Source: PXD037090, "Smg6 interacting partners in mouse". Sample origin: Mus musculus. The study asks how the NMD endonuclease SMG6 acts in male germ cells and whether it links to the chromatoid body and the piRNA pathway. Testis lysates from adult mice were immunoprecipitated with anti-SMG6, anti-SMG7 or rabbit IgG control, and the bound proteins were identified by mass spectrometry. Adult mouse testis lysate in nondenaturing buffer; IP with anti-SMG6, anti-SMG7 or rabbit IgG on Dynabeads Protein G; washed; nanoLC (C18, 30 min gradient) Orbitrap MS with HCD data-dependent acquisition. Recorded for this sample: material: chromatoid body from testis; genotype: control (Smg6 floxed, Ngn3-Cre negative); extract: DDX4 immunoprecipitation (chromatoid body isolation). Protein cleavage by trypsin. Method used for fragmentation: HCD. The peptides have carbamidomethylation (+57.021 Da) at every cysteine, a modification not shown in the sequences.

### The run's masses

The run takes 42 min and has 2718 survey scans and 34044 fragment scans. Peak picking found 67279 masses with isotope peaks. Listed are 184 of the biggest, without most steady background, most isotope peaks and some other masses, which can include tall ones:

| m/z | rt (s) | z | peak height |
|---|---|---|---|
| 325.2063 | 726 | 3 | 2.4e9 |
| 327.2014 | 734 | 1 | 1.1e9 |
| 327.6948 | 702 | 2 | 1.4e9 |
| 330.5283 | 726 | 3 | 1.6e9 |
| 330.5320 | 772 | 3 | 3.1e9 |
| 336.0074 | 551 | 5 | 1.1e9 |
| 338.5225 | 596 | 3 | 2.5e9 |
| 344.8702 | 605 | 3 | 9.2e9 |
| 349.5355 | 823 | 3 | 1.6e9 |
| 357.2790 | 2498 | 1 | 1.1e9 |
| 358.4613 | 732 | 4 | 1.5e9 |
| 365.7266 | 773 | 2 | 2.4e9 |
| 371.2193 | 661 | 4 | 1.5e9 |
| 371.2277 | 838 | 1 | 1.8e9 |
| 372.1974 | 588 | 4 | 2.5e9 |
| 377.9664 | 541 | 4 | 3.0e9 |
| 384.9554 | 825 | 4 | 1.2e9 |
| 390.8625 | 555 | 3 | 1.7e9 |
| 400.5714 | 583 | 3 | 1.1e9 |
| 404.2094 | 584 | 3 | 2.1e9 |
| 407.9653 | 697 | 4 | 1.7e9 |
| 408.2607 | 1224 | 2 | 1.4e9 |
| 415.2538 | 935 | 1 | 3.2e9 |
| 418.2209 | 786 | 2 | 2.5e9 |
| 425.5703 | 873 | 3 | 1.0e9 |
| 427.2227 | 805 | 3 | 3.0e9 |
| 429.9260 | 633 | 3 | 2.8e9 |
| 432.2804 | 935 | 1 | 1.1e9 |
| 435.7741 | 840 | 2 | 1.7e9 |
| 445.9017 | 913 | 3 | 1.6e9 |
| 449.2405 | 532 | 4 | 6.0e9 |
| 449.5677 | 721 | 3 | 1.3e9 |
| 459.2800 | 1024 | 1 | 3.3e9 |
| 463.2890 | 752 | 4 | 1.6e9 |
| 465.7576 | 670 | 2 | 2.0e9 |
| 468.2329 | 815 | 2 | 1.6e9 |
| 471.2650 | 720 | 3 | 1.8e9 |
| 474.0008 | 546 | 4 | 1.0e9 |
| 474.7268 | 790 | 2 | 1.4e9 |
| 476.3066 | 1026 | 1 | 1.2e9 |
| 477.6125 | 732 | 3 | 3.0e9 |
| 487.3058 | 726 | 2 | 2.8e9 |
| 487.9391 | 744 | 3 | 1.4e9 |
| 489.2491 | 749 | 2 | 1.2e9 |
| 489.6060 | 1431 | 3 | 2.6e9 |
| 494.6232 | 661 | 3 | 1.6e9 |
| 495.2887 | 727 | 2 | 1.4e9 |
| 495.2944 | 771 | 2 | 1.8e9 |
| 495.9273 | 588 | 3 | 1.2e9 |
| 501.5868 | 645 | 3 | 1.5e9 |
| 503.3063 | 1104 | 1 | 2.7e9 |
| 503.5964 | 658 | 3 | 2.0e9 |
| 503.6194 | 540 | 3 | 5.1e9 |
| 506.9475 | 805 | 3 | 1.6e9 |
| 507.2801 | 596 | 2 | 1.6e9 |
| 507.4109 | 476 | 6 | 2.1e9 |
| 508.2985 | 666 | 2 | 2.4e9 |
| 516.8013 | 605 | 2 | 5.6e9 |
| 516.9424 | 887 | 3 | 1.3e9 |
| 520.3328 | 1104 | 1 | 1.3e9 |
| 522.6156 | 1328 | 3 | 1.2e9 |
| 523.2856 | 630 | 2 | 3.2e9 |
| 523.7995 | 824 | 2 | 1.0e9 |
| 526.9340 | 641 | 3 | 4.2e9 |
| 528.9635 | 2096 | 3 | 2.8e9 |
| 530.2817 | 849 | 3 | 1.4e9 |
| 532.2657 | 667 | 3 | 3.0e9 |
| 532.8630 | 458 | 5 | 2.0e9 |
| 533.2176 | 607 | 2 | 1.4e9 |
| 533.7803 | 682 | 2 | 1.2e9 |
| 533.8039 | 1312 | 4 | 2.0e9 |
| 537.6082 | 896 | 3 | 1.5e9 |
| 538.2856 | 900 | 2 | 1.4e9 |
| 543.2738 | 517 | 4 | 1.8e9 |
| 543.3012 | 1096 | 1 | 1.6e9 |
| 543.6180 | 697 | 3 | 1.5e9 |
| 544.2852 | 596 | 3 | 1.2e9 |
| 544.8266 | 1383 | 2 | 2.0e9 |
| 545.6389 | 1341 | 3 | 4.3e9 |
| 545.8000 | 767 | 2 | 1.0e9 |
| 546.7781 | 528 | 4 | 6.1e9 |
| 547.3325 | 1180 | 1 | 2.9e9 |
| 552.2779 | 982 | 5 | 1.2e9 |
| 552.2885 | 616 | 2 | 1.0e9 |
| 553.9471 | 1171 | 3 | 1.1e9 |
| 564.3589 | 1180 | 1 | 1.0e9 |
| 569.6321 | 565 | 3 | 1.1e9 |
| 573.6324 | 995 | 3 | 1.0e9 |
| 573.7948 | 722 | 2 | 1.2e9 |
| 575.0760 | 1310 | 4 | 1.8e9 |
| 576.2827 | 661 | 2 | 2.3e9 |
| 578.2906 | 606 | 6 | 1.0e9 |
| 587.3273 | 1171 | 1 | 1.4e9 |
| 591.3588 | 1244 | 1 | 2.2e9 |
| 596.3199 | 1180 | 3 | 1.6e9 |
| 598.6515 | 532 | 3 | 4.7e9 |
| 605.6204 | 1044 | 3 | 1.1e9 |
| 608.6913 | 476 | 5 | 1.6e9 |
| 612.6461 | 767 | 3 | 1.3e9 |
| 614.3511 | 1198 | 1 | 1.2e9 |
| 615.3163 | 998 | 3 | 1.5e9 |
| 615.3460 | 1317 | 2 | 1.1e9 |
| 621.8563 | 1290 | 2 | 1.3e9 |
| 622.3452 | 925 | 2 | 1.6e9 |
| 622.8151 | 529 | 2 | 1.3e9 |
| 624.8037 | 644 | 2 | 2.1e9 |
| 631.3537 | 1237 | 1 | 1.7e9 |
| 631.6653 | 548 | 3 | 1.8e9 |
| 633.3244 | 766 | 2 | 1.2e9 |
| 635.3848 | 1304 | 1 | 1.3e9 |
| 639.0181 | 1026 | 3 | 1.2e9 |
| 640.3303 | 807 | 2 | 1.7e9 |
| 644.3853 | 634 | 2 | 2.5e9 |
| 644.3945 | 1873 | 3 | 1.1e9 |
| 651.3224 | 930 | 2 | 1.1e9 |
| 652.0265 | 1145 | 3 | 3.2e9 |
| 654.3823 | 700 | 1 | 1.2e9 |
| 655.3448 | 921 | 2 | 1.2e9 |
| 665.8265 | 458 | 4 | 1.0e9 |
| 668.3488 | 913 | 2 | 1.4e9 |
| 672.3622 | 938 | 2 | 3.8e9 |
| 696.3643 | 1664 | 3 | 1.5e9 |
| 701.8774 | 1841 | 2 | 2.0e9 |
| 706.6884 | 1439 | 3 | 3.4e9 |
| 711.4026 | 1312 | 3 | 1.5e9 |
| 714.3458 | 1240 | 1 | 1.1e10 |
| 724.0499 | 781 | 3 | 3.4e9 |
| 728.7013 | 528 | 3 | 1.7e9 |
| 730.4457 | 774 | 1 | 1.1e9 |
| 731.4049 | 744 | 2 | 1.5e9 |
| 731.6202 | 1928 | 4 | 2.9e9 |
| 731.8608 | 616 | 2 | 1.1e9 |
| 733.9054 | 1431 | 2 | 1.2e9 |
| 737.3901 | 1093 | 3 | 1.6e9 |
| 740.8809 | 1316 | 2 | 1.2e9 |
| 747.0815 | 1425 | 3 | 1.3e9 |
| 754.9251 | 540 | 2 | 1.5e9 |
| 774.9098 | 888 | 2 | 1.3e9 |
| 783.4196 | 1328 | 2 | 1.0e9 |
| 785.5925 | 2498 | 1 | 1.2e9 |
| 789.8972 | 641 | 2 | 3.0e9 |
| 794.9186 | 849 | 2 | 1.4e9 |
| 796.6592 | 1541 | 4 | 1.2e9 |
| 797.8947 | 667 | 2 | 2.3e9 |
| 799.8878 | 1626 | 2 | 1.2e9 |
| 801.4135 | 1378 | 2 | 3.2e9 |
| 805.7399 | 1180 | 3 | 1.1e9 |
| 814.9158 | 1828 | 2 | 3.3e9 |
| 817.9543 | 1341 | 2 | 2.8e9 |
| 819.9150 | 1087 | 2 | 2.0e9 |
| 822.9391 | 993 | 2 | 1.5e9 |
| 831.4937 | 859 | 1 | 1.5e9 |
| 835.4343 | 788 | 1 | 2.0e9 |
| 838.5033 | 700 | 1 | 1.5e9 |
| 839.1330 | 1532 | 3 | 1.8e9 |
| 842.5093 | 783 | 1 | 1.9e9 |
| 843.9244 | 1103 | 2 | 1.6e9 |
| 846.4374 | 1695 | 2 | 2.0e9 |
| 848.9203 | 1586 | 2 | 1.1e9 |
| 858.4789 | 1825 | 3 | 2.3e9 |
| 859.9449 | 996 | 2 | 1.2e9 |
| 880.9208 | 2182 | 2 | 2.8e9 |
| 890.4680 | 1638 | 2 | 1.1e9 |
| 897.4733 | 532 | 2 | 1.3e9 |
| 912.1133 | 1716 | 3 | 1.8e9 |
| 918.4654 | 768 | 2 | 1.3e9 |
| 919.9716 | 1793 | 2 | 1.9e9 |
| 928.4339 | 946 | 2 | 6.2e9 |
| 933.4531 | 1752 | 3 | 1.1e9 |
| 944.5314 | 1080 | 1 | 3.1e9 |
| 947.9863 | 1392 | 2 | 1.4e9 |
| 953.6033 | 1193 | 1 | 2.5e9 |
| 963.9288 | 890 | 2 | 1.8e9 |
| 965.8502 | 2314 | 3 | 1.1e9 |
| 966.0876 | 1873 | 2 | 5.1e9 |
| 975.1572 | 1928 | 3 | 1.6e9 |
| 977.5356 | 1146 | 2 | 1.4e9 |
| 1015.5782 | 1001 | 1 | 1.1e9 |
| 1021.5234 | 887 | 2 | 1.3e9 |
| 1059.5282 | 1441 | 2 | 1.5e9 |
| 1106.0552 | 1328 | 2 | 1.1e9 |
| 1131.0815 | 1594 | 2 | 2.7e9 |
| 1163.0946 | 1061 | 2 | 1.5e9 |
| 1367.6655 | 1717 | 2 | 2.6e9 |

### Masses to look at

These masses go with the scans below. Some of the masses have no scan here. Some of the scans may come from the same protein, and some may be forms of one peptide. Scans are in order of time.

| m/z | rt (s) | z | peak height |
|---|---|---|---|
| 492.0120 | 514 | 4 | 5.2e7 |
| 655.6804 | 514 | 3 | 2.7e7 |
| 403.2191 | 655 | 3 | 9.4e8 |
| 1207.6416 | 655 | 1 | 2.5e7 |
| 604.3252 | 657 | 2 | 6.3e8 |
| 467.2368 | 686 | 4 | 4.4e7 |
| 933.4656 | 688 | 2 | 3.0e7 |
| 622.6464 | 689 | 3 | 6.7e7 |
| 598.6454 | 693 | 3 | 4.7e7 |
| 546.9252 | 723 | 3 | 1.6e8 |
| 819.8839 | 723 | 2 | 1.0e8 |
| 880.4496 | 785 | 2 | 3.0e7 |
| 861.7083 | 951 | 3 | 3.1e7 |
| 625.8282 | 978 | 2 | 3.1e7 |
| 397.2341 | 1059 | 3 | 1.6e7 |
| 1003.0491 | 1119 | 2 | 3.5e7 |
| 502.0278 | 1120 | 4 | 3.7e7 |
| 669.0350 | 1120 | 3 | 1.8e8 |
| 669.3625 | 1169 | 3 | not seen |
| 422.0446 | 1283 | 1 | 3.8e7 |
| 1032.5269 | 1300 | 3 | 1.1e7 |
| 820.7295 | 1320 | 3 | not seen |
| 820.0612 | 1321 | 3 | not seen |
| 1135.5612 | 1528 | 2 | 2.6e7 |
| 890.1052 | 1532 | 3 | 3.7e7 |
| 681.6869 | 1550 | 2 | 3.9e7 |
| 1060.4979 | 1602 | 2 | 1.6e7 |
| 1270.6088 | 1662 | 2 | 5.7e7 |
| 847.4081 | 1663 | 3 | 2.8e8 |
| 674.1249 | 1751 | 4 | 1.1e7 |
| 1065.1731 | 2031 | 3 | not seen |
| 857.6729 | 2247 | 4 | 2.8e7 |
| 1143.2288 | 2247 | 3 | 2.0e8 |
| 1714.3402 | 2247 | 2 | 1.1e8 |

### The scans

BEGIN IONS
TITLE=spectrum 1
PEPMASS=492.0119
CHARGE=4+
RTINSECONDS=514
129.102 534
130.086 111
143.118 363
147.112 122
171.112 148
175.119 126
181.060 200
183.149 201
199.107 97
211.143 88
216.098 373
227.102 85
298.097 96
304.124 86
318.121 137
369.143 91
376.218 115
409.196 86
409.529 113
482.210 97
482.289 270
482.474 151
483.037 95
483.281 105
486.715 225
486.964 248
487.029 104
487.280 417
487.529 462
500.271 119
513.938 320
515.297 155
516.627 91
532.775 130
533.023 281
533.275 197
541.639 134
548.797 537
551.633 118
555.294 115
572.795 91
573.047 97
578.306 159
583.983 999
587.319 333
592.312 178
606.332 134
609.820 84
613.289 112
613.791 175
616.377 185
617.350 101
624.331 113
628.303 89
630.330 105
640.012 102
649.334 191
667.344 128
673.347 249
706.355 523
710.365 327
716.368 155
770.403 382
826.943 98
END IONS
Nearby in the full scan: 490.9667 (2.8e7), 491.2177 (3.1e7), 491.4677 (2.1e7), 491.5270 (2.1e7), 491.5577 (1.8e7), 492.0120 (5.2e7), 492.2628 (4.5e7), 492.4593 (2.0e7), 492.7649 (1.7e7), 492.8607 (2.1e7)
Leading candidate: SQPLKNNSPSEAGRPQVR 0.99
Source protein: Spermatogenesis-associated protein 21 (Spata21, Q8BHW6)
Explained peaks:
mz,ion
175.119,y1 +R
500.271,y9^2
548.797,y10^2 +P
592.312,y11^2 +S
649.334,y12^2 +N
706.355,y13^2 +N
770.403,y14^2 +K
513.938,y14^3
826.943,y15^2 +L
551.633,y15^3
583.983,y16^3 +P
216.098,b2 +SQ

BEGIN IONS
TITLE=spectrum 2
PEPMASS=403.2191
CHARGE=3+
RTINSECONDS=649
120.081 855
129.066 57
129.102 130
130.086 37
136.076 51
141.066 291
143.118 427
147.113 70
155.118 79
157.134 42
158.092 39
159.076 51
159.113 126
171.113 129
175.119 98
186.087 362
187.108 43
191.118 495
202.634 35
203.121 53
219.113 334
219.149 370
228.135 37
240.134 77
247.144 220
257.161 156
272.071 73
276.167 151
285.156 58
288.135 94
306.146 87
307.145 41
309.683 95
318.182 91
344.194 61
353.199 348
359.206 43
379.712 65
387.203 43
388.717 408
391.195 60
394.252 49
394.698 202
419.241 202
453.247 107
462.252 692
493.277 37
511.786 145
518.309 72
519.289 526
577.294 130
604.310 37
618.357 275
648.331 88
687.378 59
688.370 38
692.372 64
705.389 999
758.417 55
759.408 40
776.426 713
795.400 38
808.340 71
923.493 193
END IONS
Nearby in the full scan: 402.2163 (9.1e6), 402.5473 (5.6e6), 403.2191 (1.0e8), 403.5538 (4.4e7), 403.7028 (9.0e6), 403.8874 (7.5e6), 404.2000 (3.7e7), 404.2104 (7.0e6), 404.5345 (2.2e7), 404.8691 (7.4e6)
Leading candidate: GGAVFASVDTRK 0.99
Source protein: ATP-dependent RNA helicase DDX4 (Ddx4, Q61496)
Explained peaks:
mz,ion
147.113,y1 +K
202.634,y3^2 +TR
519.289,y4 +D
618.357,y5 +V
309.683,y5^2
705.389,y6 +S
353.199,y6^2
776.426,y7 +A
388.717,y7^2
923.493,y8 +F
462.252,y8^2
511.786,y9^2 +V
186.087,b3 +GGA
285.156,b4 +V
129.102,y1-H2O
130.086,y1-NH3
687.378,y6-H2O
344.194,y6-H2O^2
758.417,y7-H2O
379.712,y7-H2O^2
453.247,y8-H2O^2
158.092,a3
257.161,a4
129.066,int. GA
141.066,int. AS-H2O
143.118,int. AV-CO
159.076,int. AS
159.113,int. SV-CO
171.113,int. AV
187.108,int. SV
191.118,int. FA-CO
219.113,int. FA
219.149,int. VF-CO
228.135,int. GAV
247.144,int. VF
288.135,int. FAS-H2O
306.146,int. FAS
318.182,int. AVF
120.081,Imm-F

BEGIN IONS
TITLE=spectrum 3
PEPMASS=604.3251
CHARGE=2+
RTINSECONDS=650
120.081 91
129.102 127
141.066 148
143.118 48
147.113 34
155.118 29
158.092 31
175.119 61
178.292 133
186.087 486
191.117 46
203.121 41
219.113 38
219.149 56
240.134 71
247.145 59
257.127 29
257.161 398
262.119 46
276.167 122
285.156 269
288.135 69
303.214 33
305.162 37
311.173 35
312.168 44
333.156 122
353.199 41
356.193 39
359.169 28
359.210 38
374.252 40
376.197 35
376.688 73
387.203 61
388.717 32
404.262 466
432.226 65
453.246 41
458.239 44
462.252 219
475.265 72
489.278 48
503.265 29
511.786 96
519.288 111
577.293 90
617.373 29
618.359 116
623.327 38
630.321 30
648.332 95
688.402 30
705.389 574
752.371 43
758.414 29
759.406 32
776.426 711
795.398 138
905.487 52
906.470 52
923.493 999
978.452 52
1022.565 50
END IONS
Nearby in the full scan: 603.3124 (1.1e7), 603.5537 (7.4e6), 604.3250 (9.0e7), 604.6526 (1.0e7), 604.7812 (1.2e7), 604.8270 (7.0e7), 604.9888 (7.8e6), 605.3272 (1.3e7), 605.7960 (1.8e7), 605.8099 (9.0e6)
Same neutral mass as scan 2, in a different charge state and at about the same time. Shared peaks include scan 2's y5, y6, y6^2, y7, y7^2, y8, y8^2 and y9^2.
Leading candidate: GGAVFASVDTRK 0.99
Source protein: ATP-dependent RNA helicase DDX4 (Ddx4, Q61496)
Explained peaks:
mz,ion
147.113,y1 +K
303.214,y2 +R
404.262,y3 +T
519.288,y4 +D
618.359,y5 +V
705.389,y6 +S
353.199,y6^2
776.426,y7 +A
388.717,y7^2
923.493,y8 +F
462.252,y8^2
1022.565,y9 +V
511.786,y9^2
186.087,b3 +GGA
285.156,b4 +V
432.226,b5 +F
503.265,b6 +A
129.102,y1-H2O
758.414,y7-H2O
759.406,y7-NH3
905.487,y8-H2O
906.470,y8-NH3
453.246,y8-H2O^2
158.092,a3
257.161,a4
475.265,a6
191.117,int. FA-CO
219.113,int. FA
219.149,int. VF-CO
247.145,int. VF
120.081,Imm-F

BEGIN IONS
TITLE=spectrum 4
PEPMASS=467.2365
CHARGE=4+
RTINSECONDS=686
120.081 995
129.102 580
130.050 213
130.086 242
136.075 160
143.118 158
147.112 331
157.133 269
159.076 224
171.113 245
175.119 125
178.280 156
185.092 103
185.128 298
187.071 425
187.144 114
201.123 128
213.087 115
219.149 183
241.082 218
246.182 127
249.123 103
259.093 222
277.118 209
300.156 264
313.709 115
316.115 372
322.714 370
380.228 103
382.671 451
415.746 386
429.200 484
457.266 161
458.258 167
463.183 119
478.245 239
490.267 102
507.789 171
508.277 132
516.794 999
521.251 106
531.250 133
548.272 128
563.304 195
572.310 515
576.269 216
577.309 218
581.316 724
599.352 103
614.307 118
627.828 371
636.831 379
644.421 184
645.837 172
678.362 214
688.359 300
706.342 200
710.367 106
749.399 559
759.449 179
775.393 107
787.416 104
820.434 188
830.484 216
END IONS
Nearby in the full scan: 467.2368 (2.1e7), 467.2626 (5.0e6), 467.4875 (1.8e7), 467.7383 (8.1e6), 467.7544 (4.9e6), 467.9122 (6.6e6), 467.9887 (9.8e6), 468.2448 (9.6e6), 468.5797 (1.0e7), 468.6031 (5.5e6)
Leading candidate: LGEEFEETTADNRKVK 0.99
Source protein: Fatty acid-binding protein 9 (Fabp9, O08716)
Explained peaks:
mz,ion
147.112,y1 +K
246.182,y2 +V
644.421,y5 +NRK
322.714,y5^2
759.449,y6 +D
380.228,y6^2
830.484,y7 +A
415.746,y7^2
516.794,y9^2 +TT
581.316,y10^2 +E
645.837,y11^2 +E
171.113,b2 +LG
300.156,b3 +E
429.200,b4 +E
576.269,b5 +F
129.102,y1-H2O
130.086,y1-NH3
457.266,y8-H2O^2
507.789,y9-H2O^2
508.277,y9-NH3^2
572.310,y10-H2O^2
636.831,y11-H2O^2
710.367,y12-H2O^2
143.118,a2
548.272,a5
159.076,int. GE-CO
187.071,int. GE
241.082,int. EE-H2O
249.123,int. EF-CO
259.093,int. EE
277.118,int. EF
316.115,int. GEE
463.183,int. GEEF
120.081,Imm-F

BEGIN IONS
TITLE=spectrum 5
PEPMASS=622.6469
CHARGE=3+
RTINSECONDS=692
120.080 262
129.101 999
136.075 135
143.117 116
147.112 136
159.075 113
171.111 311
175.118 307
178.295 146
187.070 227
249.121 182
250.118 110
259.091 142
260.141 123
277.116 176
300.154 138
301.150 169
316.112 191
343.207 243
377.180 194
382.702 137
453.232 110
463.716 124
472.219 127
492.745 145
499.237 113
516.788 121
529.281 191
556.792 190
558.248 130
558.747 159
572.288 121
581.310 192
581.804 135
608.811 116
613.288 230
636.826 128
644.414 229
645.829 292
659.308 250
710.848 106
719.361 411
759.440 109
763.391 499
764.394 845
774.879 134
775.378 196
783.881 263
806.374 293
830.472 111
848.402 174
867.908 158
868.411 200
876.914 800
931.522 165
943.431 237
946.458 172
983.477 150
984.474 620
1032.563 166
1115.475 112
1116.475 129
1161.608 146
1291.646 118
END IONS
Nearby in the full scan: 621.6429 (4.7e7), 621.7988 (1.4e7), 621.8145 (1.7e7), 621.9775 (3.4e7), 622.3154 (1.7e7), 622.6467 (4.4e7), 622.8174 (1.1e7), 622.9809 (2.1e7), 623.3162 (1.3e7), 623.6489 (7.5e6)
Same neutral mass as scan 4, at another charge and at about the same time. Shared peaks include scan 4's b3, y1, y5, y6, y7, y9^2, y10^2 and y11^2.
Leading candidate: LGEEFEETTADNRKVK 0.99
Source protein: Fatty acid-binding protein 9 (Fabp9, O08716)
Explained peaks:
mz,ion
147.112,y1 +K
644.414,y5
759.440,y6 +D
830.472,y7 +A
931.522,y8 +T
1032.563,y9 +T
516.788,y9^2
1161.608,y10 +E
581.310,y10^2
645.829,y11^2 +E
719.361,y12^2 +F
783.881,y13^2 +E
848.402,y14^2 +E
876.914,y15^2 +G
171.111,b2 +LG
300.154,b3 +E
129.101,y1-H2O
636.826,y11-H2O^2
710.848,y12-NH3^2
774.879,y13-H2O^2
775.378,y13-NH3^2
867.908,y15-H2O^2
868.411,y15-NH3^2
558.248,b5-H2O
143.117,a2
316.112,int. GEE
120.080,Imm-F

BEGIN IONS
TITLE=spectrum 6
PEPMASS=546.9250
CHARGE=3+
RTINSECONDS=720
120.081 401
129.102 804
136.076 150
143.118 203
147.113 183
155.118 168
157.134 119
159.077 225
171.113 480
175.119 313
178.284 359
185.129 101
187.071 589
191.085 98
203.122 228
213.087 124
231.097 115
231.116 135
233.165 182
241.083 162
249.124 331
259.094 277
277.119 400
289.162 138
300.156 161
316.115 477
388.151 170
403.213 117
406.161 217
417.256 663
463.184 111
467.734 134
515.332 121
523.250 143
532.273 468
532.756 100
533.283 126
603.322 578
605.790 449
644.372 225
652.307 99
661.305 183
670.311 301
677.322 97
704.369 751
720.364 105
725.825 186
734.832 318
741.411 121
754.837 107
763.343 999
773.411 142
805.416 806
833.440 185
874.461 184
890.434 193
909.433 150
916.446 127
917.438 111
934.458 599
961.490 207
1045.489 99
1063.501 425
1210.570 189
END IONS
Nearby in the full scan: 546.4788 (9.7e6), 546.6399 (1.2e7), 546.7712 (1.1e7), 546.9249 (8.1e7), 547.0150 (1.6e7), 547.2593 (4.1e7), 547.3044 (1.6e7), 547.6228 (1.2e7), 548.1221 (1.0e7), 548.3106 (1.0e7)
Compared with scan 4, the neutral mass is about 227.16 Da lighter. Recurring here: that scan's b2, b3 and y1. Shifted by that mass, divided by the ion's charge: scan 4's y5 to 417.256 (y3 here), y7 to 603.322 (y5 here), y9^2 to 403.213 (y7^2 here), y10^2 to 467.734 (y8^2 here).
Leading candidate: LGEEFEETTADNRK 0.99
Source protein: Fatty acid-binding protein 9 (Fabp9, O08716)
Explained peaks:
mz,ion
147.113,y1 +K
417.256,y3 +NR
603.322,y5 +AD
704.369,y6 +T
805.416,y7 +T
403.213,y7^2
934.458,y8 +E
467.734,y8^2
1063.501,y9 +E
1210.570,y10 +F
605.790,y10^2
670.311,y11^2 +E
734.832,y12^2 +E
763.343,y13^2 +G
171.113,b2 +LG
300.156,b3 +E
129.102,y1-H2O
916.446,y8-H2O
917.438,y8-NH3
1045.489,y9-H2O
523.250,y9-H2O^2
661.305,y11-H2O^2
725.825,y12-H2O^2
143.118,a2
159.077,int. GE-CO
187.071,int. GE
213.087,int. ET-H2O
231.097,int. ET
241.083,int. EE-H2O
249.124,int. EF-CO
259.094,int. EE
277.119,int. EF
316.115,int. GEE
388.151,int. EEF-H2O
406.161,int. EEF
463.184,int. GEEF
120.081,Imm-F

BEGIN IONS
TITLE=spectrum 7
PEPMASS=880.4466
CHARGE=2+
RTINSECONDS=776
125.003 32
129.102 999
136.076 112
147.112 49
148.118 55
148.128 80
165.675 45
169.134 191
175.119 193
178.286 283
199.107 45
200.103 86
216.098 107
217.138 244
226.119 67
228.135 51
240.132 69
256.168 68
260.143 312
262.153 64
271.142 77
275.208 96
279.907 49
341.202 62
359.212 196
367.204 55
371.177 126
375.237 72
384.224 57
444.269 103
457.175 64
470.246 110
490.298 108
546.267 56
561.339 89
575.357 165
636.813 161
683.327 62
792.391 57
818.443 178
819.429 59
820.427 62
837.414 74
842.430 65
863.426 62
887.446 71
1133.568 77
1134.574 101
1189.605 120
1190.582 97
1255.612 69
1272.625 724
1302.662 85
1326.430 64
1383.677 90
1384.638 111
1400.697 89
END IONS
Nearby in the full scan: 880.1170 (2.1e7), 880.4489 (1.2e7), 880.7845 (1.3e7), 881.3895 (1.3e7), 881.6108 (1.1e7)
Leading candidate: MKVQPQNDQDSILSR at M+1 0.99
Source protein: Tubby-related protein 2 (Tulp2, P46686)
Explained peaks:
mz,ion
175.119,y1 +R
262.153,y2 +S
375.237,y3 +L
575.357,y5 +SI
818.443,y7 +QD
1272.625,y11
636.813,y11^2
1400.697,y12 +Q
260.143,b2 +MK
359.212,b3 +V
1384.638,b12
1255.612,y11-NH3
1383.677,y12-NH3
341.202,b3-H2O
470.246,b4-NH3

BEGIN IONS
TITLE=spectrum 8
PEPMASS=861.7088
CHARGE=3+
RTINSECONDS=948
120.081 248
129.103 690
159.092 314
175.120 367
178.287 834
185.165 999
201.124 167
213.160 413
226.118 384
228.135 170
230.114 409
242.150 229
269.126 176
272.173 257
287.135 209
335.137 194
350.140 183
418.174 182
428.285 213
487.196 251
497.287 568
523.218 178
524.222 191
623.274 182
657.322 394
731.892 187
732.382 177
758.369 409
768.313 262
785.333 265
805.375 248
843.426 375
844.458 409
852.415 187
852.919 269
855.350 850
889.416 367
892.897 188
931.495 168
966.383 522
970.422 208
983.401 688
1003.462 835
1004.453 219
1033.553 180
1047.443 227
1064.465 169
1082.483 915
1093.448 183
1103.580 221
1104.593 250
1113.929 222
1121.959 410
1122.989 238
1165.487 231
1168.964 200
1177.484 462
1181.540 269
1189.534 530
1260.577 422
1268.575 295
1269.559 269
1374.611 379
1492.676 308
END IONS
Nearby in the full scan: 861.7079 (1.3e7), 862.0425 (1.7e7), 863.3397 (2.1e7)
Leading candidate: VLQGDDGDASNHNAWNMTCPQPR 0.99
Source protein: Tubby-related protein 2 (Tulp2, P46686)
Explained peaks:
mz,ion
175.120,y1 +R
272.173,y2 +P
497.287,y4 +PQ
657.322,y5 +C
758.369,y6 +T
889.416,y7 +M
1003.462,y8 +N
1189.534,y9 +W
1260.577,y10 +A
1374.611,y11 +N
1093.448,y19^2
1121.959,y20^2 +G
213.160,b2 +VL
1177.484,y21-NH3^2
185.165,a2
159.092,Imm-W

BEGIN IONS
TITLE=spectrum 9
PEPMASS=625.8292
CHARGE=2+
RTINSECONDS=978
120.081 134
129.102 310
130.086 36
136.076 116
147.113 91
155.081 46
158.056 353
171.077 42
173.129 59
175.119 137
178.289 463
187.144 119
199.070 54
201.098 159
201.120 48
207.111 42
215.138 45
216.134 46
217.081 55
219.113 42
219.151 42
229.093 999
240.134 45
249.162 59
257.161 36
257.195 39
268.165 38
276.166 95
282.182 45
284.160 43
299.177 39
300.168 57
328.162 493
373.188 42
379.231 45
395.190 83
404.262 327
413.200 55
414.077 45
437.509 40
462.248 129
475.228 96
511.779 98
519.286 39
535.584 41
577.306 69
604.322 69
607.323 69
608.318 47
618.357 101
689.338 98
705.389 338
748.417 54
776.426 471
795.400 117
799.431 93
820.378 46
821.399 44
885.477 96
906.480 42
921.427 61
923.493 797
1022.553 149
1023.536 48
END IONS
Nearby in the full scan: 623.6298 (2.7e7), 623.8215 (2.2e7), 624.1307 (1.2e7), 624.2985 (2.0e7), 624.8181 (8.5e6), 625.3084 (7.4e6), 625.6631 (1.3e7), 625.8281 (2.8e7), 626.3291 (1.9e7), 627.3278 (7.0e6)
Against scan 3, the neutral mass is about 43.01 Da heavier. Recurring here: scan 3's y4, y5, y6, y7, y8, y8^2, y9 and y9^2. Shifted by that mass: that scan's b3 to 229.093, b4 to 328.162, b5 to 475.228.
Leading candidate: [Carbamyl]-GGAVFASVDTRK 0.85
Source protein: ATP-dependent RNA helicase DDX4 (Ddx4, Q61496)
Explained peaks:
mz,ion
147.113,y1 +K
404.262,y3 +TR
519.286,y4 +D
618.357,y5 +V
705.389,y6 +S
776.426,y7 +A
923.493,y8 +F
462.248,y8^2
1022.553,y9 +V
511.779,y9^2
158.056,b2 +[Carbamyl]-GG
229.093,b3 +A
328.162,b4 +V
475.228,b5 +F
129.102,y1-H2O
130.086,y1-NH3
201.098,a3
300.168,a4
199.070,int. DT-H2O
217.081,int. DT
219.113,int. FA
120.081,Imm-F

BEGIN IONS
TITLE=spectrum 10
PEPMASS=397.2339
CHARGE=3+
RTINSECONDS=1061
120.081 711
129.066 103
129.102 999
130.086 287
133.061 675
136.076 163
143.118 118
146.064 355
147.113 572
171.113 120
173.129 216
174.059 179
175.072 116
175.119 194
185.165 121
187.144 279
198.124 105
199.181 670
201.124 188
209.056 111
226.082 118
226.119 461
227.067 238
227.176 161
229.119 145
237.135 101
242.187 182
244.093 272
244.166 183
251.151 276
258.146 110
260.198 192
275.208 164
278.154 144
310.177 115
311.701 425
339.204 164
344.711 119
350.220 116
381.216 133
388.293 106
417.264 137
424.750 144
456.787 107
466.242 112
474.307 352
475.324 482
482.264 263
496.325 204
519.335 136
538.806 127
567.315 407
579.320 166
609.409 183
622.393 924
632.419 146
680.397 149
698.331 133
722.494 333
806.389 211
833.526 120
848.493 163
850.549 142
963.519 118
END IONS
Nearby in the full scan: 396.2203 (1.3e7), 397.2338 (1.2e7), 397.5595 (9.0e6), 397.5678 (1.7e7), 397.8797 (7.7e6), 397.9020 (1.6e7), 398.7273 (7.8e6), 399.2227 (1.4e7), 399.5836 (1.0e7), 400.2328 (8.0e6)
Leading candidate: LLDSEIKIMK 0.99
Source protein: 26S proteasome regulatory subunit 6A (Psmc3, O88685)
Explained peaks:
mz,ion
147.113,y1 +K
278.154,y2 +M
519.335,y4 +KI
632.419,y5 +I
848.493,y7 +SE
424.750,y7^2
963.519,y8 +D
482.264,y8^2
538.806,y9^2 +L
227.176,b2 +LL
129.102,y1-H2O
130.086,y1-NH3
199.181,a2
Another precursor seems to contribute: DQPQLLVHLK (3+), giving b2 244.093, y2 260.198, y4 496.325, y5 609.409, y6 722.494, y7 850.549

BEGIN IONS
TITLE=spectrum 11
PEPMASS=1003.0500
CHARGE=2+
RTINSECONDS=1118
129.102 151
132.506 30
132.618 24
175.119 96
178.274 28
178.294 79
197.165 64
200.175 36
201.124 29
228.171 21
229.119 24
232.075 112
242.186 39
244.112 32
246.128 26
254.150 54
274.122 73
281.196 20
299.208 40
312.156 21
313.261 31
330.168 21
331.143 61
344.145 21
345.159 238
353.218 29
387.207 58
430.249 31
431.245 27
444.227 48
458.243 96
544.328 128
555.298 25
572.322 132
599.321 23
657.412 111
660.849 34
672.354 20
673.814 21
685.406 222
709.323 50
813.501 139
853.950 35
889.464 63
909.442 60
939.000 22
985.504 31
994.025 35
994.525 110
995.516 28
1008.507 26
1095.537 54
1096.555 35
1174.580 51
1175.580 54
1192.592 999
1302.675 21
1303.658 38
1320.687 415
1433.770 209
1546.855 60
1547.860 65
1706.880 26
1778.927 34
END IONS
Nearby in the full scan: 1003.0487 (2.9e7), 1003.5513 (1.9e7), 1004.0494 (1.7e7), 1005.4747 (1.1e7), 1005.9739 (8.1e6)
Leading candidate: KVACLIKPSVSISFNGER 0.99
Source protein: Fatty acid-binding protein 9 (Fabp9, O08716)
Explained peaks:
mz,ion
175.119,y1 +R
709.323,y6
909.442,y8 +SI
1008.507,y9 +V
1095.537,y10 +S
1192.592,y11 +P
1320.687,y12 +K
660.849,y12^2
1433.770,y13 +I
1546.855,y14 +L
1706.880,y15 +C
853.950,y15^2
889.464,y16^2 +A
939.000,y17^2 +V
228.171,b2 +KV
299.208,b3 +A
572.322,b5 +CL
685.406,b6 +I
813.501,b7 +K
1174.580,y11-H2O
1302.675,y12-H2O
1303.658,y12-NH3
281.196,b3-H2O
555.298,b5-NH3
200.175,a2
544.328,a5
657.412,a6
994.525,precursor-NH3^2
201.124,int. SI
232.075,int. AC
242.186,int. IK
246.128,int. CL-CO
274.122,int. CL
331.143,int. VAC
345.159,int. ACL
387.207,int. CLI
444.227,int. VACL
458.243,int. ACLI
1175.580,y11-H2O iso1
1547.860,y14 iso1

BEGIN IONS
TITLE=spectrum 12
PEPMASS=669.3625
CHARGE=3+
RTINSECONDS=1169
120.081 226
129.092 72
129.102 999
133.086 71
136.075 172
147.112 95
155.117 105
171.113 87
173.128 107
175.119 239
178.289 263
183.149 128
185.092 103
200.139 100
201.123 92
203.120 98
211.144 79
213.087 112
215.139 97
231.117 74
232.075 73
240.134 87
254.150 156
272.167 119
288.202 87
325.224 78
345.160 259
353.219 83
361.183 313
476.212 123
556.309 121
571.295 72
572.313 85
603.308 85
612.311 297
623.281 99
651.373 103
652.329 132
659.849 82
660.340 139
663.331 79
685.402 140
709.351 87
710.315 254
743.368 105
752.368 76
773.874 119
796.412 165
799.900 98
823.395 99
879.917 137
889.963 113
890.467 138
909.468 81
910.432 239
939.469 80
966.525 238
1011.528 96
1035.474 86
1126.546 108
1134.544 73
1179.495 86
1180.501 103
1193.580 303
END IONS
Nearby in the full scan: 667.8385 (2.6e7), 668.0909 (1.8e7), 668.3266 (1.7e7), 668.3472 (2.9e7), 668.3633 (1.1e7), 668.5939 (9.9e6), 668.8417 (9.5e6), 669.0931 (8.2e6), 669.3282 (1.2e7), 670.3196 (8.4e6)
Compared with scan 11, the neutral mass is about 0.98 Da heavier. Recurring here: that scan's b5, b6 and y1. Moved by the same mass, divided by the ion's charge: scan 11's y6 to 710.315, y8 to 910.432, y11 to 1193.580, y16^2 to 889.963.
Leading candidate: KVACLIKPSVSISFN[Deamidated]GER 0.99
Source protein: Fatty acid-binding protein 9 (Fabp9, O08716)
Explained peaks:
mz,ion
175.119,y1 +R
361.183,y3 +GE
476.212,y4 +N[Deamidated]
623.281,y5 +F
710.315,y6 +S
823.395,y7 +I
910.432,y8 +S
1193.580,y11 +PSV
889.963,y16^2
572.313,b5
685.402,b6 +I
652.329,y12-H2O^2
211.144,b2-NH3
345.160,int. ACL
120.081,Imm-F
890.467,y16^2 iso1

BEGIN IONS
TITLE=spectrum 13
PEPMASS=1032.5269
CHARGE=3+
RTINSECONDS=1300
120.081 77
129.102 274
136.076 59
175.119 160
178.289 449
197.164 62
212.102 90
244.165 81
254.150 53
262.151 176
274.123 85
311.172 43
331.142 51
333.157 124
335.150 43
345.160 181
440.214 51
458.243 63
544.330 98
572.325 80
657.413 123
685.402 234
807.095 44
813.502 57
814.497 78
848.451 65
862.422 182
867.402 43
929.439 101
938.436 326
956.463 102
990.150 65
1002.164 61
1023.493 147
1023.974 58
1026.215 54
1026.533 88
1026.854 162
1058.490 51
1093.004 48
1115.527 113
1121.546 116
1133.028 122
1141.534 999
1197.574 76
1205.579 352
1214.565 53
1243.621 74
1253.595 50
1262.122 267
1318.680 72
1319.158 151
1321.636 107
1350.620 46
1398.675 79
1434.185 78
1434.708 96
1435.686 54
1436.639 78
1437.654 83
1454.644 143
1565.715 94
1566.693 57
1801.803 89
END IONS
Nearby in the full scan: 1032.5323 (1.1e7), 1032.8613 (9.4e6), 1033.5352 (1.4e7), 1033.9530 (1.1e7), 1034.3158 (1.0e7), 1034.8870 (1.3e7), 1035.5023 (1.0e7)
Leading candidate: KVACLIKPSVSISFNGERMDIQAGSACR at M+1 0.90
Source protein: Fatty acid-binding protein 9 (Fabp9, O08716)
Explained peaks:
mz,ion
175.119,y1 +R
335.150,y2 +C
862.422,y8
1093.004,y20^2
1141.534,y21^2 +P
1205.579,y22^2 +K
1262.122,y23^2 +I
1318.680,y24^2 +L
1398.675,y25^2 +C
1434.185,y26^2 +A
956.463,y26^3
572.325,b5
685.402,b6 +I
813.502,b7 +K
1133.028,y21-NH3^2
1253.595,y23-NH3^2
544.330,a5
657.413,a6
1026.533,precursor-NH3^3
331.142,int. VAC
345.160,int. ACL
458.243,int. ACLI
120.081,Imm-F

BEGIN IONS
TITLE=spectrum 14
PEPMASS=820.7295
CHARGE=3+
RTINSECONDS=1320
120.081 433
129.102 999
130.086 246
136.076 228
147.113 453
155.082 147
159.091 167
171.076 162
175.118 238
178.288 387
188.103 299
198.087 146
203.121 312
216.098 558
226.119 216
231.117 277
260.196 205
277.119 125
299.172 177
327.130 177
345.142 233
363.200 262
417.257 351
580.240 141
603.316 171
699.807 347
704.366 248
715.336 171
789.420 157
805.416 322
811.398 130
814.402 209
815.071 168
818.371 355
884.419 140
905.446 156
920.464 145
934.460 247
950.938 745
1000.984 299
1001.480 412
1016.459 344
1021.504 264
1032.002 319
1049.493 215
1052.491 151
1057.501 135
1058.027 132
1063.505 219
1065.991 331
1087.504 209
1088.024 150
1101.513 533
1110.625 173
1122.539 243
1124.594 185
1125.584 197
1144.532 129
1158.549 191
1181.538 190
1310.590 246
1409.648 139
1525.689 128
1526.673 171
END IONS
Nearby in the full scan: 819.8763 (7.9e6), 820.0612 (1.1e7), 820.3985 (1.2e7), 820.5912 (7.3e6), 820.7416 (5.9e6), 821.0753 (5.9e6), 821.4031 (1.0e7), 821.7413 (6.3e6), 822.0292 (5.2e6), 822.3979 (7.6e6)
Leading candidate: NTEISFKLGEEFEETTADNRK at M+2 0.99
Source protein: Fatty acid-binding protein 9 (Fabp9, O08716)
Explained peaks:
mz,ion
147.113,y1 +K
417.257,y3 +NR
603.316,y5 +AD
704.366,y6 +T
805.416,y7 +T
934.460,y8 +E
1063.505,y9 +E
1525.689,y13
1000.984,y17^2
216.098,b2 +NT
345.142,b3 +E
129.102,y1-H2O
130.086,y1-NH3
198.087,b2-H2O
327.130,b3-H2O
818.371,b14-H2O^2
188.103,a2
363.200,int. SFK
120.081,Imm-F
1001.480,y17^2 iso1

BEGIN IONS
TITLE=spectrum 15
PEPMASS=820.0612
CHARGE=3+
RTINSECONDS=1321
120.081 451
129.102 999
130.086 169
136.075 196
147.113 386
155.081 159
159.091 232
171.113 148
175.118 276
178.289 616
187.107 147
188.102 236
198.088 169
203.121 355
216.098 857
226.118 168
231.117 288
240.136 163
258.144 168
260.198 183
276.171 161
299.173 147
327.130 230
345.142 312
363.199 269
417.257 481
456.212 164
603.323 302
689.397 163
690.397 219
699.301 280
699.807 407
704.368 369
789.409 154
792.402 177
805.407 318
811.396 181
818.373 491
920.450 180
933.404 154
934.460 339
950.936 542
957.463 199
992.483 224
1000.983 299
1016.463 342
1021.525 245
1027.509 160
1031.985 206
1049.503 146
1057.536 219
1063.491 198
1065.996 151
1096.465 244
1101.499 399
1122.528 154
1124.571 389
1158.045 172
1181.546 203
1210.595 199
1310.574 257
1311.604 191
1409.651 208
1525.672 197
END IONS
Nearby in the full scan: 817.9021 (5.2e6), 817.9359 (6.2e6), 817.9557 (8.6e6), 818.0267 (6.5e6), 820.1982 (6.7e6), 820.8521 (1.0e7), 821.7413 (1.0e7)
Against scan 6, the neutral mass is about 819.41 Da heavier. Recurring here: that scan's y1, y3, y5, y6, y7, y8 and y9.
Leading candidate: NTEISFKLGEEFEETTADNRK 0.99
Source protein: Fatty acid-binding protein 9 (Fabp9, O08716)
Explained peaks:
mz,ion
147.113,y1 +K
417.257,y3 +NR
603.323,y5 +AD
704.368,y6 +T
805.407,y7 +T
934.460,y8 +E
1063.491,y9 +E
1525.672,y13
957.463,y16^2 +FKL
1000.983,y17^2 +S
1057.536,y18^2 +I
216.098,b2 +NT
345.142,b3 +E
129.102,y1-H2O
130.086,y1-NH3
198.088,b2-H2O
327.130,b3-H2O
818.373,b14-H2O^2
188.102,a2
120.081,Imm-F

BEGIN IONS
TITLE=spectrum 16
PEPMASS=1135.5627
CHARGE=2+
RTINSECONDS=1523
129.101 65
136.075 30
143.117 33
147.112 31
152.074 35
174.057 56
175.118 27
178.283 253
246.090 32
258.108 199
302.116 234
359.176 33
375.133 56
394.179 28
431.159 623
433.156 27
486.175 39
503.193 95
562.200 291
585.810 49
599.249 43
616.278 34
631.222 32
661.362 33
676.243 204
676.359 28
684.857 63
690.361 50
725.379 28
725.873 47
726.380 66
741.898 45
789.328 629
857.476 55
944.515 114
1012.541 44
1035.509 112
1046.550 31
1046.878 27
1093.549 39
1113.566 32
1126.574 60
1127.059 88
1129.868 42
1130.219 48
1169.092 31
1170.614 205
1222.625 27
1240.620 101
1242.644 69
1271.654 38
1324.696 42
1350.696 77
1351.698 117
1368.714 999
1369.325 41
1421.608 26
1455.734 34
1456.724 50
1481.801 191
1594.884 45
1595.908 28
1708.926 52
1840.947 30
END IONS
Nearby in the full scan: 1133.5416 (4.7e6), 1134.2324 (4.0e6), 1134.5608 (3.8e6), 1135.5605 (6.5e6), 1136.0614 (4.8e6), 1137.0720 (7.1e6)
Leading candidate: [Acetyl]-MQEMNLLPTPESPVTRQEK 0.99
Source protein: 26S proteasome regulatory subunit 6A (Psmc3, O88685)
Explained peaks:
mz,ion
147.112,y1 +K
661.362,y5
857.476,y7 +PV
944.515,y8 +S
1170.614,y10 +PE
585.810,y10^2
1271.654,y11 +T
1368.714,y12 +P
684.857,y12^2
1481.801,y13 +L
1594.884,y14 +L
1708.926,y15 +N
174.057,b1 +[Acetyl]-M
302.116,b2 +Q
431.159,b3 +E
562.200,b4 +M
676.243,b5 +N
789.328,b6 +L
129.101,y1-H2O
1350.696,y12-H2O
1351.698,y12-NH3
1127.059,precursor-NH3^2
246.090,int. MN
258.108,int. QE
359.176,int. MNL
375.133,int. EMN
503.193,int. QEMN

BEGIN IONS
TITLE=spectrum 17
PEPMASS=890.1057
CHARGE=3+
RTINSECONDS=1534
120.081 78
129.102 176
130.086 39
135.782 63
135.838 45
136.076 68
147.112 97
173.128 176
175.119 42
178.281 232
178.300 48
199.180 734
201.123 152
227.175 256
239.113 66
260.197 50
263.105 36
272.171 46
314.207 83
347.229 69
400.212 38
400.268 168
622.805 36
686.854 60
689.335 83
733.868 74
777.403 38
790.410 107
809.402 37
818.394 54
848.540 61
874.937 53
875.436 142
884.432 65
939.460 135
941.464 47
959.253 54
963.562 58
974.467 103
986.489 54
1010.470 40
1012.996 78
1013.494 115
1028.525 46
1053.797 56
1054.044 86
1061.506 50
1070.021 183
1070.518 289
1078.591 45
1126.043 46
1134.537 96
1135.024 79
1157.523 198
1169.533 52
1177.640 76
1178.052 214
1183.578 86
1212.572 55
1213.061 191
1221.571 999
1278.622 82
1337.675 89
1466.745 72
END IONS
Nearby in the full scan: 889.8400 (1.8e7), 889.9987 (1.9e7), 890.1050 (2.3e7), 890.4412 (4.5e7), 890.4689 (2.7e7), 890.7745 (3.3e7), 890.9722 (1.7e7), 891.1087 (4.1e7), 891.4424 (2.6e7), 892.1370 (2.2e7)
Leading candidate: LISSENFENYVRELGVECEPRK 0.99
Source protein: Fatty acid-binding protein 9 (Fabp9, O08716)
Explained peaks:
mz,ion
147.112,y1 +K
400.268,y3 +PR
689.335,y5 +CE
818.394,y6 +E
974.467,y8 +GV
686.854,y11^2 +REL
874.937,y14^2 +NYV
939.460,y15^2 +E
1012.996,y16^2 +F
1070.021,y17^2 +N
1134.537,y18^2 +E
1178.052,y19^2 +S
1221.571,y20^2 +S
227.175,b2 +LI
314.207,b3 +S
1070.518,b18^2
1135.024,b19^2 +E
129.102,y1-H2O
130.086,y1-NH3
809.402,y13-NH3^2
1169.533,y19-NH3^2
1212.572,y20-H2O^2
1213.061,y20-NH3^2
1061.506,b18-H2O^2
199.180,a2
884.432,precursor-NH3^3
173.128,int. IS-CO
201.123,int. IS
120.081,Imm-F
136.076,Imm-Y
1013.494,y16^2 iso1

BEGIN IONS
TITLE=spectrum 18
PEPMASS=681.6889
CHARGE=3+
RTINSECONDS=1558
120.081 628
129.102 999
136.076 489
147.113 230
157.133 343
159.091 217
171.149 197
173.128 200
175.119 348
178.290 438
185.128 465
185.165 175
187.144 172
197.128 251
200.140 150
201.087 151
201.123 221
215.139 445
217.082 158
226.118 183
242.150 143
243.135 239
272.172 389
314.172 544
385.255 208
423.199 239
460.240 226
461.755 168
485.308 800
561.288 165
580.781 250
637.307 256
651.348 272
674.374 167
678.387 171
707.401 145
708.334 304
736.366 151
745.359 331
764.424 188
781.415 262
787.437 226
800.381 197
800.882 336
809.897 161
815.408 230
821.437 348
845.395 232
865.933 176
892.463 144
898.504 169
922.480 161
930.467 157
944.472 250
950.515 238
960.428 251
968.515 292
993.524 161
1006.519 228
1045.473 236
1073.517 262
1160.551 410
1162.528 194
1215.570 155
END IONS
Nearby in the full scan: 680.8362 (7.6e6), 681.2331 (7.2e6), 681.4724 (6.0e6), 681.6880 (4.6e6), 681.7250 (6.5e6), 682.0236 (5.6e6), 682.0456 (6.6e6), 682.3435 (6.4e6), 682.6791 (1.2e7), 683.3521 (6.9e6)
Leading candidate: KANVMALVAVAEHAGEFER at M+1 0.99
Source protein: Putative deoxyribonuclease TATDN3 (Tatdn3, Q3U1C6)
Explained peaks:
mz,ion
175.119,y1 +R
226.118,y3^2 +FE
708.334,y6 +AGE
845.395,y7 +H
423.199,y7^2
1045.473,y9 +AE
1215.570,y11 +AV
815.408,y15^2
200.140,b2 +KA
120.081,Imm-F

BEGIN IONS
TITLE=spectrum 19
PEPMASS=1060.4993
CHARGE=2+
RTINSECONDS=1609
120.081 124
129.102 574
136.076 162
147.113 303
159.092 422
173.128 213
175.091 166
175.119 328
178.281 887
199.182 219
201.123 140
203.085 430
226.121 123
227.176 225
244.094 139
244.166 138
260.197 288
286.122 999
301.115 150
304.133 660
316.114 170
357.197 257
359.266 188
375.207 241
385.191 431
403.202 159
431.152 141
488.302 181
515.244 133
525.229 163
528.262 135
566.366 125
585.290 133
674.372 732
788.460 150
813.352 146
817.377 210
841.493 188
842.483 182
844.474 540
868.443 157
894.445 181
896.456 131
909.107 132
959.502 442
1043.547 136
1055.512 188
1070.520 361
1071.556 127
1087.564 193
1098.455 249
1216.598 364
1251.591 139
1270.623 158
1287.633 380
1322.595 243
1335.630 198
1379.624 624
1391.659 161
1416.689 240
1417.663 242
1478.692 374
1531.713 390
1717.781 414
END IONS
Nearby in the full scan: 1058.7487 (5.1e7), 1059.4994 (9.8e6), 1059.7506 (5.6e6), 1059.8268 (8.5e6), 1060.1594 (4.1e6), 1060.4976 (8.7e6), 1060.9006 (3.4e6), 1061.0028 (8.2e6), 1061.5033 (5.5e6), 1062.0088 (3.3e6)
Leading candidate: MATVWDEAEQDGIGEEVLK 0.99
Source protein: 26S proteasome regulatory subunit 6A (Psmc3, O88685)
Explained peaks:
mz,ion
147.113,y1 +K
260.197,y2 +L
359.266,y3 +V
488.302,y4 +E
674.372,y6 +GE
844.474,y8 +GI
959.502,y9 +D
1087.564,y10 +Q
1216.598,y11 +E
1287.633,y12 +A
1416.689,y13 +E
1531.713,y14 +D
1717.781,y15 +W
203.085,b2 +MA
304.133,b3 +T
403.202,b4 +V
129.102,y1-H2O
1070.520,y10-NH3
1270.623,y12-NH3
286.122,b3-H2O
385.191,b4-H2O
175.091,a2
375.207,a4
173.128,int. TV-CO
201.123,int. TV
244.094,int. QD
301.115,int. QDG
316.114,int. DEA
159.092,Imm-W

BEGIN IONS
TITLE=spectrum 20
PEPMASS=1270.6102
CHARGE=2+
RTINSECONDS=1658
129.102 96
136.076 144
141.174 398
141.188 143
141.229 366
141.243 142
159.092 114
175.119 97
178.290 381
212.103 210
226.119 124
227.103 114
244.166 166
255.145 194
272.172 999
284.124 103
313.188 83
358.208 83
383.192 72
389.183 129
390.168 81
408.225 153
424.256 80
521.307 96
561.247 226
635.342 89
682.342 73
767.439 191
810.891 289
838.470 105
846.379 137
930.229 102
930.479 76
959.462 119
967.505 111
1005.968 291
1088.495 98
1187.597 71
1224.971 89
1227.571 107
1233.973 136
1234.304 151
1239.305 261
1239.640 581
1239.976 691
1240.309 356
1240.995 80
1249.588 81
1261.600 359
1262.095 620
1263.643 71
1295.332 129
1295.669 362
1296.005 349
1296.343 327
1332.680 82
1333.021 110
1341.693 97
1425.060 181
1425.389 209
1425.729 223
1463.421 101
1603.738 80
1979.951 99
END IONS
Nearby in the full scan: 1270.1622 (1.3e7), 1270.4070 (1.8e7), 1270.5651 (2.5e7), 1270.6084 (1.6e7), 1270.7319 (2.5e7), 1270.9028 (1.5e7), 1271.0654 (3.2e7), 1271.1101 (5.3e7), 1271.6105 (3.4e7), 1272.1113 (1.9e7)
Against scan 17, the neutral mass is about 128.09 Da lighter. Shifted by that mass, divided by the ion's charge: that scan's y3 to 272.172 (y2 here), y5 to 561.247 (y4 here), y8 to 846.379 (y7 here), y14^2 to 810.891 (y13^2 here), y17^2 to 1005.968 (y16^2 here).
Leading candidate: LISSENFENYVRELGVECEPR 0.90
Source protein: Fatty acid-binding protein 9 (Fabp9, O08716)
Explained peaks:
mz,ion
175.119,y1 +R
272.172,y2 +P
561.247,y4 +CE
846.379,y7 +GVE
959.462,y8 +L
1088.495,y9 +E
810.891,y13^2
1005.968,y16^2 +NFE
1979.951,b17
255.145,y2-NH3
1227.571,y10-NH3
1603.738,y13-NH3
1261.600,precursor-H2O^2
1262.095,precursor-NH3^2
136.076,Imm-Y

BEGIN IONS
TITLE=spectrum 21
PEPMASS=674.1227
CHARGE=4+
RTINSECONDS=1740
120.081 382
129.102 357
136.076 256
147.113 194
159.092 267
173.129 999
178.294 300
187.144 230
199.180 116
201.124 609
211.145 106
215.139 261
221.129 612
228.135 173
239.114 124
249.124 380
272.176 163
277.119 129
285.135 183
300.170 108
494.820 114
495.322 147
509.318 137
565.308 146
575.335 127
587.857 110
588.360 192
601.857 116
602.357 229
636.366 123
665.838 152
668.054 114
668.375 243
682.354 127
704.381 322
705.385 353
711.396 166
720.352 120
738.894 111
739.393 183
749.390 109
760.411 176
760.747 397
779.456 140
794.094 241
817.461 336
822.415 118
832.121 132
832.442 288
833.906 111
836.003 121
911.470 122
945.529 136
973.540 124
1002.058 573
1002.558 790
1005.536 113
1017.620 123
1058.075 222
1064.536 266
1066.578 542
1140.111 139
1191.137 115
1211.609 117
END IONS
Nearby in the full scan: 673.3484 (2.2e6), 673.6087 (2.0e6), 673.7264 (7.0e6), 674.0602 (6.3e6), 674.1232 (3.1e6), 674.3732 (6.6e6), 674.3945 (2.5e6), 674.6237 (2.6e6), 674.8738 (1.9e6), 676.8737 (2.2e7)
Leading candidate: SLITFEGGSMIQVQKWLGKQTTIK 0.90
Source protein: Fatty acid-binding protein 9 (Fabp9, O08716)
Explained peaks:
mz,ion
147.113,y1 +K
601.857,y10^2
779.456,y13^2 +QVQ
836.003,y14^2 +I
973.540,y17^2 +GSM
1002.058,y18^2 +G
668.375,y18^3
1066.578,y19^2 +E
711.396,y19^3
1140.111,y20^2 +F
760.411,y20^3
794.094,y21^3 +T
201.124,b2 +SL
129.102,y1-H2O
1058.075,y19-NH3^2
173.129,a2
120.081,Imm-F
159.092,Imm-W
760.747,y20^3 iso1
1002.558,y18^2 iso1

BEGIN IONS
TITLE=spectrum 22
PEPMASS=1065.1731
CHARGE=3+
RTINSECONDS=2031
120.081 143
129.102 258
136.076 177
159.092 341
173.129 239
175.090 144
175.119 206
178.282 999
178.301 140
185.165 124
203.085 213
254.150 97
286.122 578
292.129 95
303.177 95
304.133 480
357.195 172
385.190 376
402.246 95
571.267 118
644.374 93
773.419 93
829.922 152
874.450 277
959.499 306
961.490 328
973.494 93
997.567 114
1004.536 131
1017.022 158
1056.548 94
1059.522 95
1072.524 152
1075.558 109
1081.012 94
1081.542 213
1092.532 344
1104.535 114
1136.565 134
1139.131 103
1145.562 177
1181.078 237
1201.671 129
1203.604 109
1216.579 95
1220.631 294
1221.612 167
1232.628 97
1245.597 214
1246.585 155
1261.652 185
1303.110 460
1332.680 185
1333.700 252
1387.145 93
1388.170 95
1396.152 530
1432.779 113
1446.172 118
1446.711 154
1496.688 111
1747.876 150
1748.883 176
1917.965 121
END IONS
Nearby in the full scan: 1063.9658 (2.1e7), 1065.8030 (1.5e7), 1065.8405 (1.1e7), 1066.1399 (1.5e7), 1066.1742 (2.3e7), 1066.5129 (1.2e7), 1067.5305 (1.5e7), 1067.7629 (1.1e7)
Compared with scan 19, the neutral mass is about 1073.51 Da heavier. The peaks in common include scan 19's b2 and b3. Moved by the same mass: that scan's y1 to 1220.631 (y10 here), y2 to 1333.700 (y11 here), y3 to 1432.779 (y12 here), y6 to 1747.876 (y15 here), y8 to 1917.965 (y17 here).
Leading candidate: MATVWDEAEQDGIGEEVLKMSTEEIVQR 0.99
Source protein: 26S proteasome regulatory subunit 6A (Psmc3, O88685)
Explained peaks:
mz,ion
175.119,y1 +R
303.177,y2 +Q
402.246,y3 +V
644.374,y5 +EI
773.419,y6 +E
874.450,y7 +T
961.490,y8 +S
1092.532,y9 +M
1220.631,y10 +K
1333.700,y11 +L
1432.779,y12 +V
1747.876,y15 +GEE
1917.965,y17 +GI
959.499,y17^2
1017.022,y18^2 +D
1145.562,y20^2 +EQ
1181.078,y21^2 +A
1245.597,y22^2 +E
1303.110,y23^2 +D
1396.152,y24^2 +W
203.085,b2 +MA
304.133,b3 +T
1446.172,b26^2
1203.604,y10-NH3
1072.524,y19-NH3^2
1136.565,y20-H2O^2
1387.145,y24-H2O^2
286.122,b3-H2O
385.190,b4-H2O
571.267,b5-H2O
175.090,a2
159.092,Imm-W
1748.883,y15 iso1

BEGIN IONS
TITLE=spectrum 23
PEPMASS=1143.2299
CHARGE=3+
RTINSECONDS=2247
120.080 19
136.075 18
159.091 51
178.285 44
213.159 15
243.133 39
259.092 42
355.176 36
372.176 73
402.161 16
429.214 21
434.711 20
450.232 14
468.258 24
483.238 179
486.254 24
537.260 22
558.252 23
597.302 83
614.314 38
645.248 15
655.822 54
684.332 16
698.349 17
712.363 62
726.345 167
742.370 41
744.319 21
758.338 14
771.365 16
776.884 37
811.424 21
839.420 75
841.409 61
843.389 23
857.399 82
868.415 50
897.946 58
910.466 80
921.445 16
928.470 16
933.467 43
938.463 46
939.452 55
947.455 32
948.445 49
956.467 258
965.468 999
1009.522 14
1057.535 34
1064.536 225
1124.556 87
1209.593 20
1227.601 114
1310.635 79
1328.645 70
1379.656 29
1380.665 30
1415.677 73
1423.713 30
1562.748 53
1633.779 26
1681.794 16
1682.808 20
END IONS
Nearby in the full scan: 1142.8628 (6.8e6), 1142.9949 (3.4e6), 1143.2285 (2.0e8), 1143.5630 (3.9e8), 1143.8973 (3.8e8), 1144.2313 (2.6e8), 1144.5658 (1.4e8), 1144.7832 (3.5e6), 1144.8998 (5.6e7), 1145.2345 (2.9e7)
Leading candidate: VLSDAQQDVPAWLEEIAFSTYVPPSFSSSTR 0.99
Source protein: ATP-dependent RNA helicase DDX4 (Ddx4, Q61496)
Explained peaks:
mz,ion
450.232,y4
537.260,y5 +S
684.332,y6 +F
771.365,y7 +S
868.415,y8 +P
434.711,y8^2
965.468,y9 +P
483.238,y9^2
1064.536,y10 +V
1227.601,y11 +Y
1328.645,y12 +T
1415.677,y13 +S
1562.748,y14 +F
1633.779,y15 +A
938.463,y17^2 +EI
213.159,b2 +VL
486.254,b5 +SDA
614.314,b6 +Q
742.370,b7 +Q
857.399,b8 +D
956.467,b9 +V
1124.556,b11 +PA
1310.635,b12 +W
1423.713,b13 +L
1681.794,b15 +EE
947.455,y9-H2O
948.445,y9-NH3
1209.593,y11-H2O
655.822,y12-H2O^2
928.470,a9
243.133,int. LE
259.092,int. EE
355.176,int. PAW
372.176,int. LEE
402.161,int. SDAQ
429.214,int. WLE
468.258,int. PAWL
558.252,int. WLEE
597.302,int. PAWLE
726.345,int. PAWLEE
120.080,Imm-F
136.075,Imm-Y
159.091,Imm-W
1682.808,b15 iso1

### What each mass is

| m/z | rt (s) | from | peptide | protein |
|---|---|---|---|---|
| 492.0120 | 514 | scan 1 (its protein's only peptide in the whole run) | SQPLKNNSPSEAGRPQVR | Spata21 (rests on one peptide) |
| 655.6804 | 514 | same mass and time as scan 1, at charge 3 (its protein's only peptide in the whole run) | SQPLKNNSPSEAGRPQVR | Spata21 (rests on one peptide) |
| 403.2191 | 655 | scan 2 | GGAVFASVDTRK | Ddx4 |
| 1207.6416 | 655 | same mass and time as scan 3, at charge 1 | GGAVFASVDTRK | Ddx4 |
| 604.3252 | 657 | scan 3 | GGAVFASVDTRK | Ddx4 |
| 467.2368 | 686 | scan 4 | LGEEFEETTADNRKVK | Fabp9 |
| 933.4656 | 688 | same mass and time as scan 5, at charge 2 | LGEEFEETTADNRKVK | Fabp9 |
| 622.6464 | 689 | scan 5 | LGEEFEETTADNRKVK | Fabp9 |
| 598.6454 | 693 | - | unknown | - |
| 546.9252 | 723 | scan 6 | LGEEFEETTADNRK | Fabp9 |
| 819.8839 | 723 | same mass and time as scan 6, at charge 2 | LGEEFEETTADNRK | Fabp9 |
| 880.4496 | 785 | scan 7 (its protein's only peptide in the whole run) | MKVQPQNDQDSILSR at M+1 | Tulp2 (rests on one peptide) |
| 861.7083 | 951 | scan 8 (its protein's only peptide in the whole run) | VLQGDDGDASNHNAWNMTCPQPR | Tulp2 (rests on one peptide) |
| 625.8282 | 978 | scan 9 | [Carbamyl]-GGAVFASVDTRK | Ddx4 |
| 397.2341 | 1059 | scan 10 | LLDSEIKIMK | Psmc3 |
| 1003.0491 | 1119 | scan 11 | KVACLIKPSVSISFNGER | Fabp9 |
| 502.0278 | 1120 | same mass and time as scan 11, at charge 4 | KVACLIKPSVSISFNGER | Fabp9 |
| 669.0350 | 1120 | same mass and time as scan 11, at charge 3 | KVACLIKPSVSISFNGER | Fabp9 |
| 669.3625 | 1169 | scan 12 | KVACLIKPSVSISFN[Deamidated]GER | Fabp9 |
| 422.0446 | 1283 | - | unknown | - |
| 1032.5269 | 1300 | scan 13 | KVACLIKPSVSISFNGERMDIQAGSACR at M+1 | Fabp9 |
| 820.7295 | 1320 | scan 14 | NTEISFKLGEEFEETTADNRK at M+2 | Fabp9 |
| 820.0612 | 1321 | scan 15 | NTEISFKLGEEFEETTADNRK | Fabp9 |
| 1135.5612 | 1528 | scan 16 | [Acetyl]-MQEMNLLPTPESPVTRQEK | Psmc3 |
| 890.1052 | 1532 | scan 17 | LISSENFENYVRELGVECEPRK | Fabp9 |
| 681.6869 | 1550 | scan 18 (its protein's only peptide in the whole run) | KANVMALVAVAEHAGEFER at M+1 | Tatdn3 (rests on one peptide) |
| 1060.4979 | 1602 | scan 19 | MATVWDEAEQDGIGEEVLK | Psmc3 |
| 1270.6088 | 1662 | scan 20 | LISSENFENYVRELGVECEPR | Fabp9 |
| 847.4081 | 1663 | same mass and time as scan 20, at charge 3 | LISSENFENYVRELGVECEPR | Fabp9 |
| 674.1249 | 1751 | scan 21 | SLITFEGGSMIQVQKWLGKQTTIK | Fabp9 |
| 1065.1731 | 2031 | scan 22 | MATVWDEAEQDGIGEEVLKMSTEEIVQR | Psmc3 |
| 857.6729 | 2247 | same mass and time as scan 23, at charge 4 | VLSDAQQDVPAWLEEIAFSTYVPPSFSSSTR | Ddx4 |
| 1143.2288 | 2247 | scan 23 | VLSDAQQDVPAWLEEIAFSTYVPPSFSSSTR | Ddx4 |
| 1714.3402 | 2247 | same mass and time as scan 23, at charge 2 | VLSDAQQDVPAWLEEIAFSTYVPPSFSSSTR | Ddx4 |

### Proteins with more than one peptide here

- Scans 2, 3, 9 and 23: 2 peptides of ATP-dependent RNA helicase DDX4 (Ddx4, Q61496). These scans cover residues 632-674 of its 702 residues.
- Scans 4, 5, 6, 11, 12, 13, 14, 15, 17, 20 and 21: 8 peptides of Fatty acid-binding protein 9 (Fabp9, O08716). These scans cover residues 11-106 of its 132 residues.
- Scans 7 and 8: 2 peptides of Tubby-related protein 2 (Tulp2, P46686). These scans cover residues 276-298 and 455-469 of its 562 residues.
- Scans 10, 16, 19 and 22: 4 peptides of 26S proteasome regulatory subunit 6A (Psmc3, O88685). These scans cover residues 1-47 and 50-59 of its 442 residues.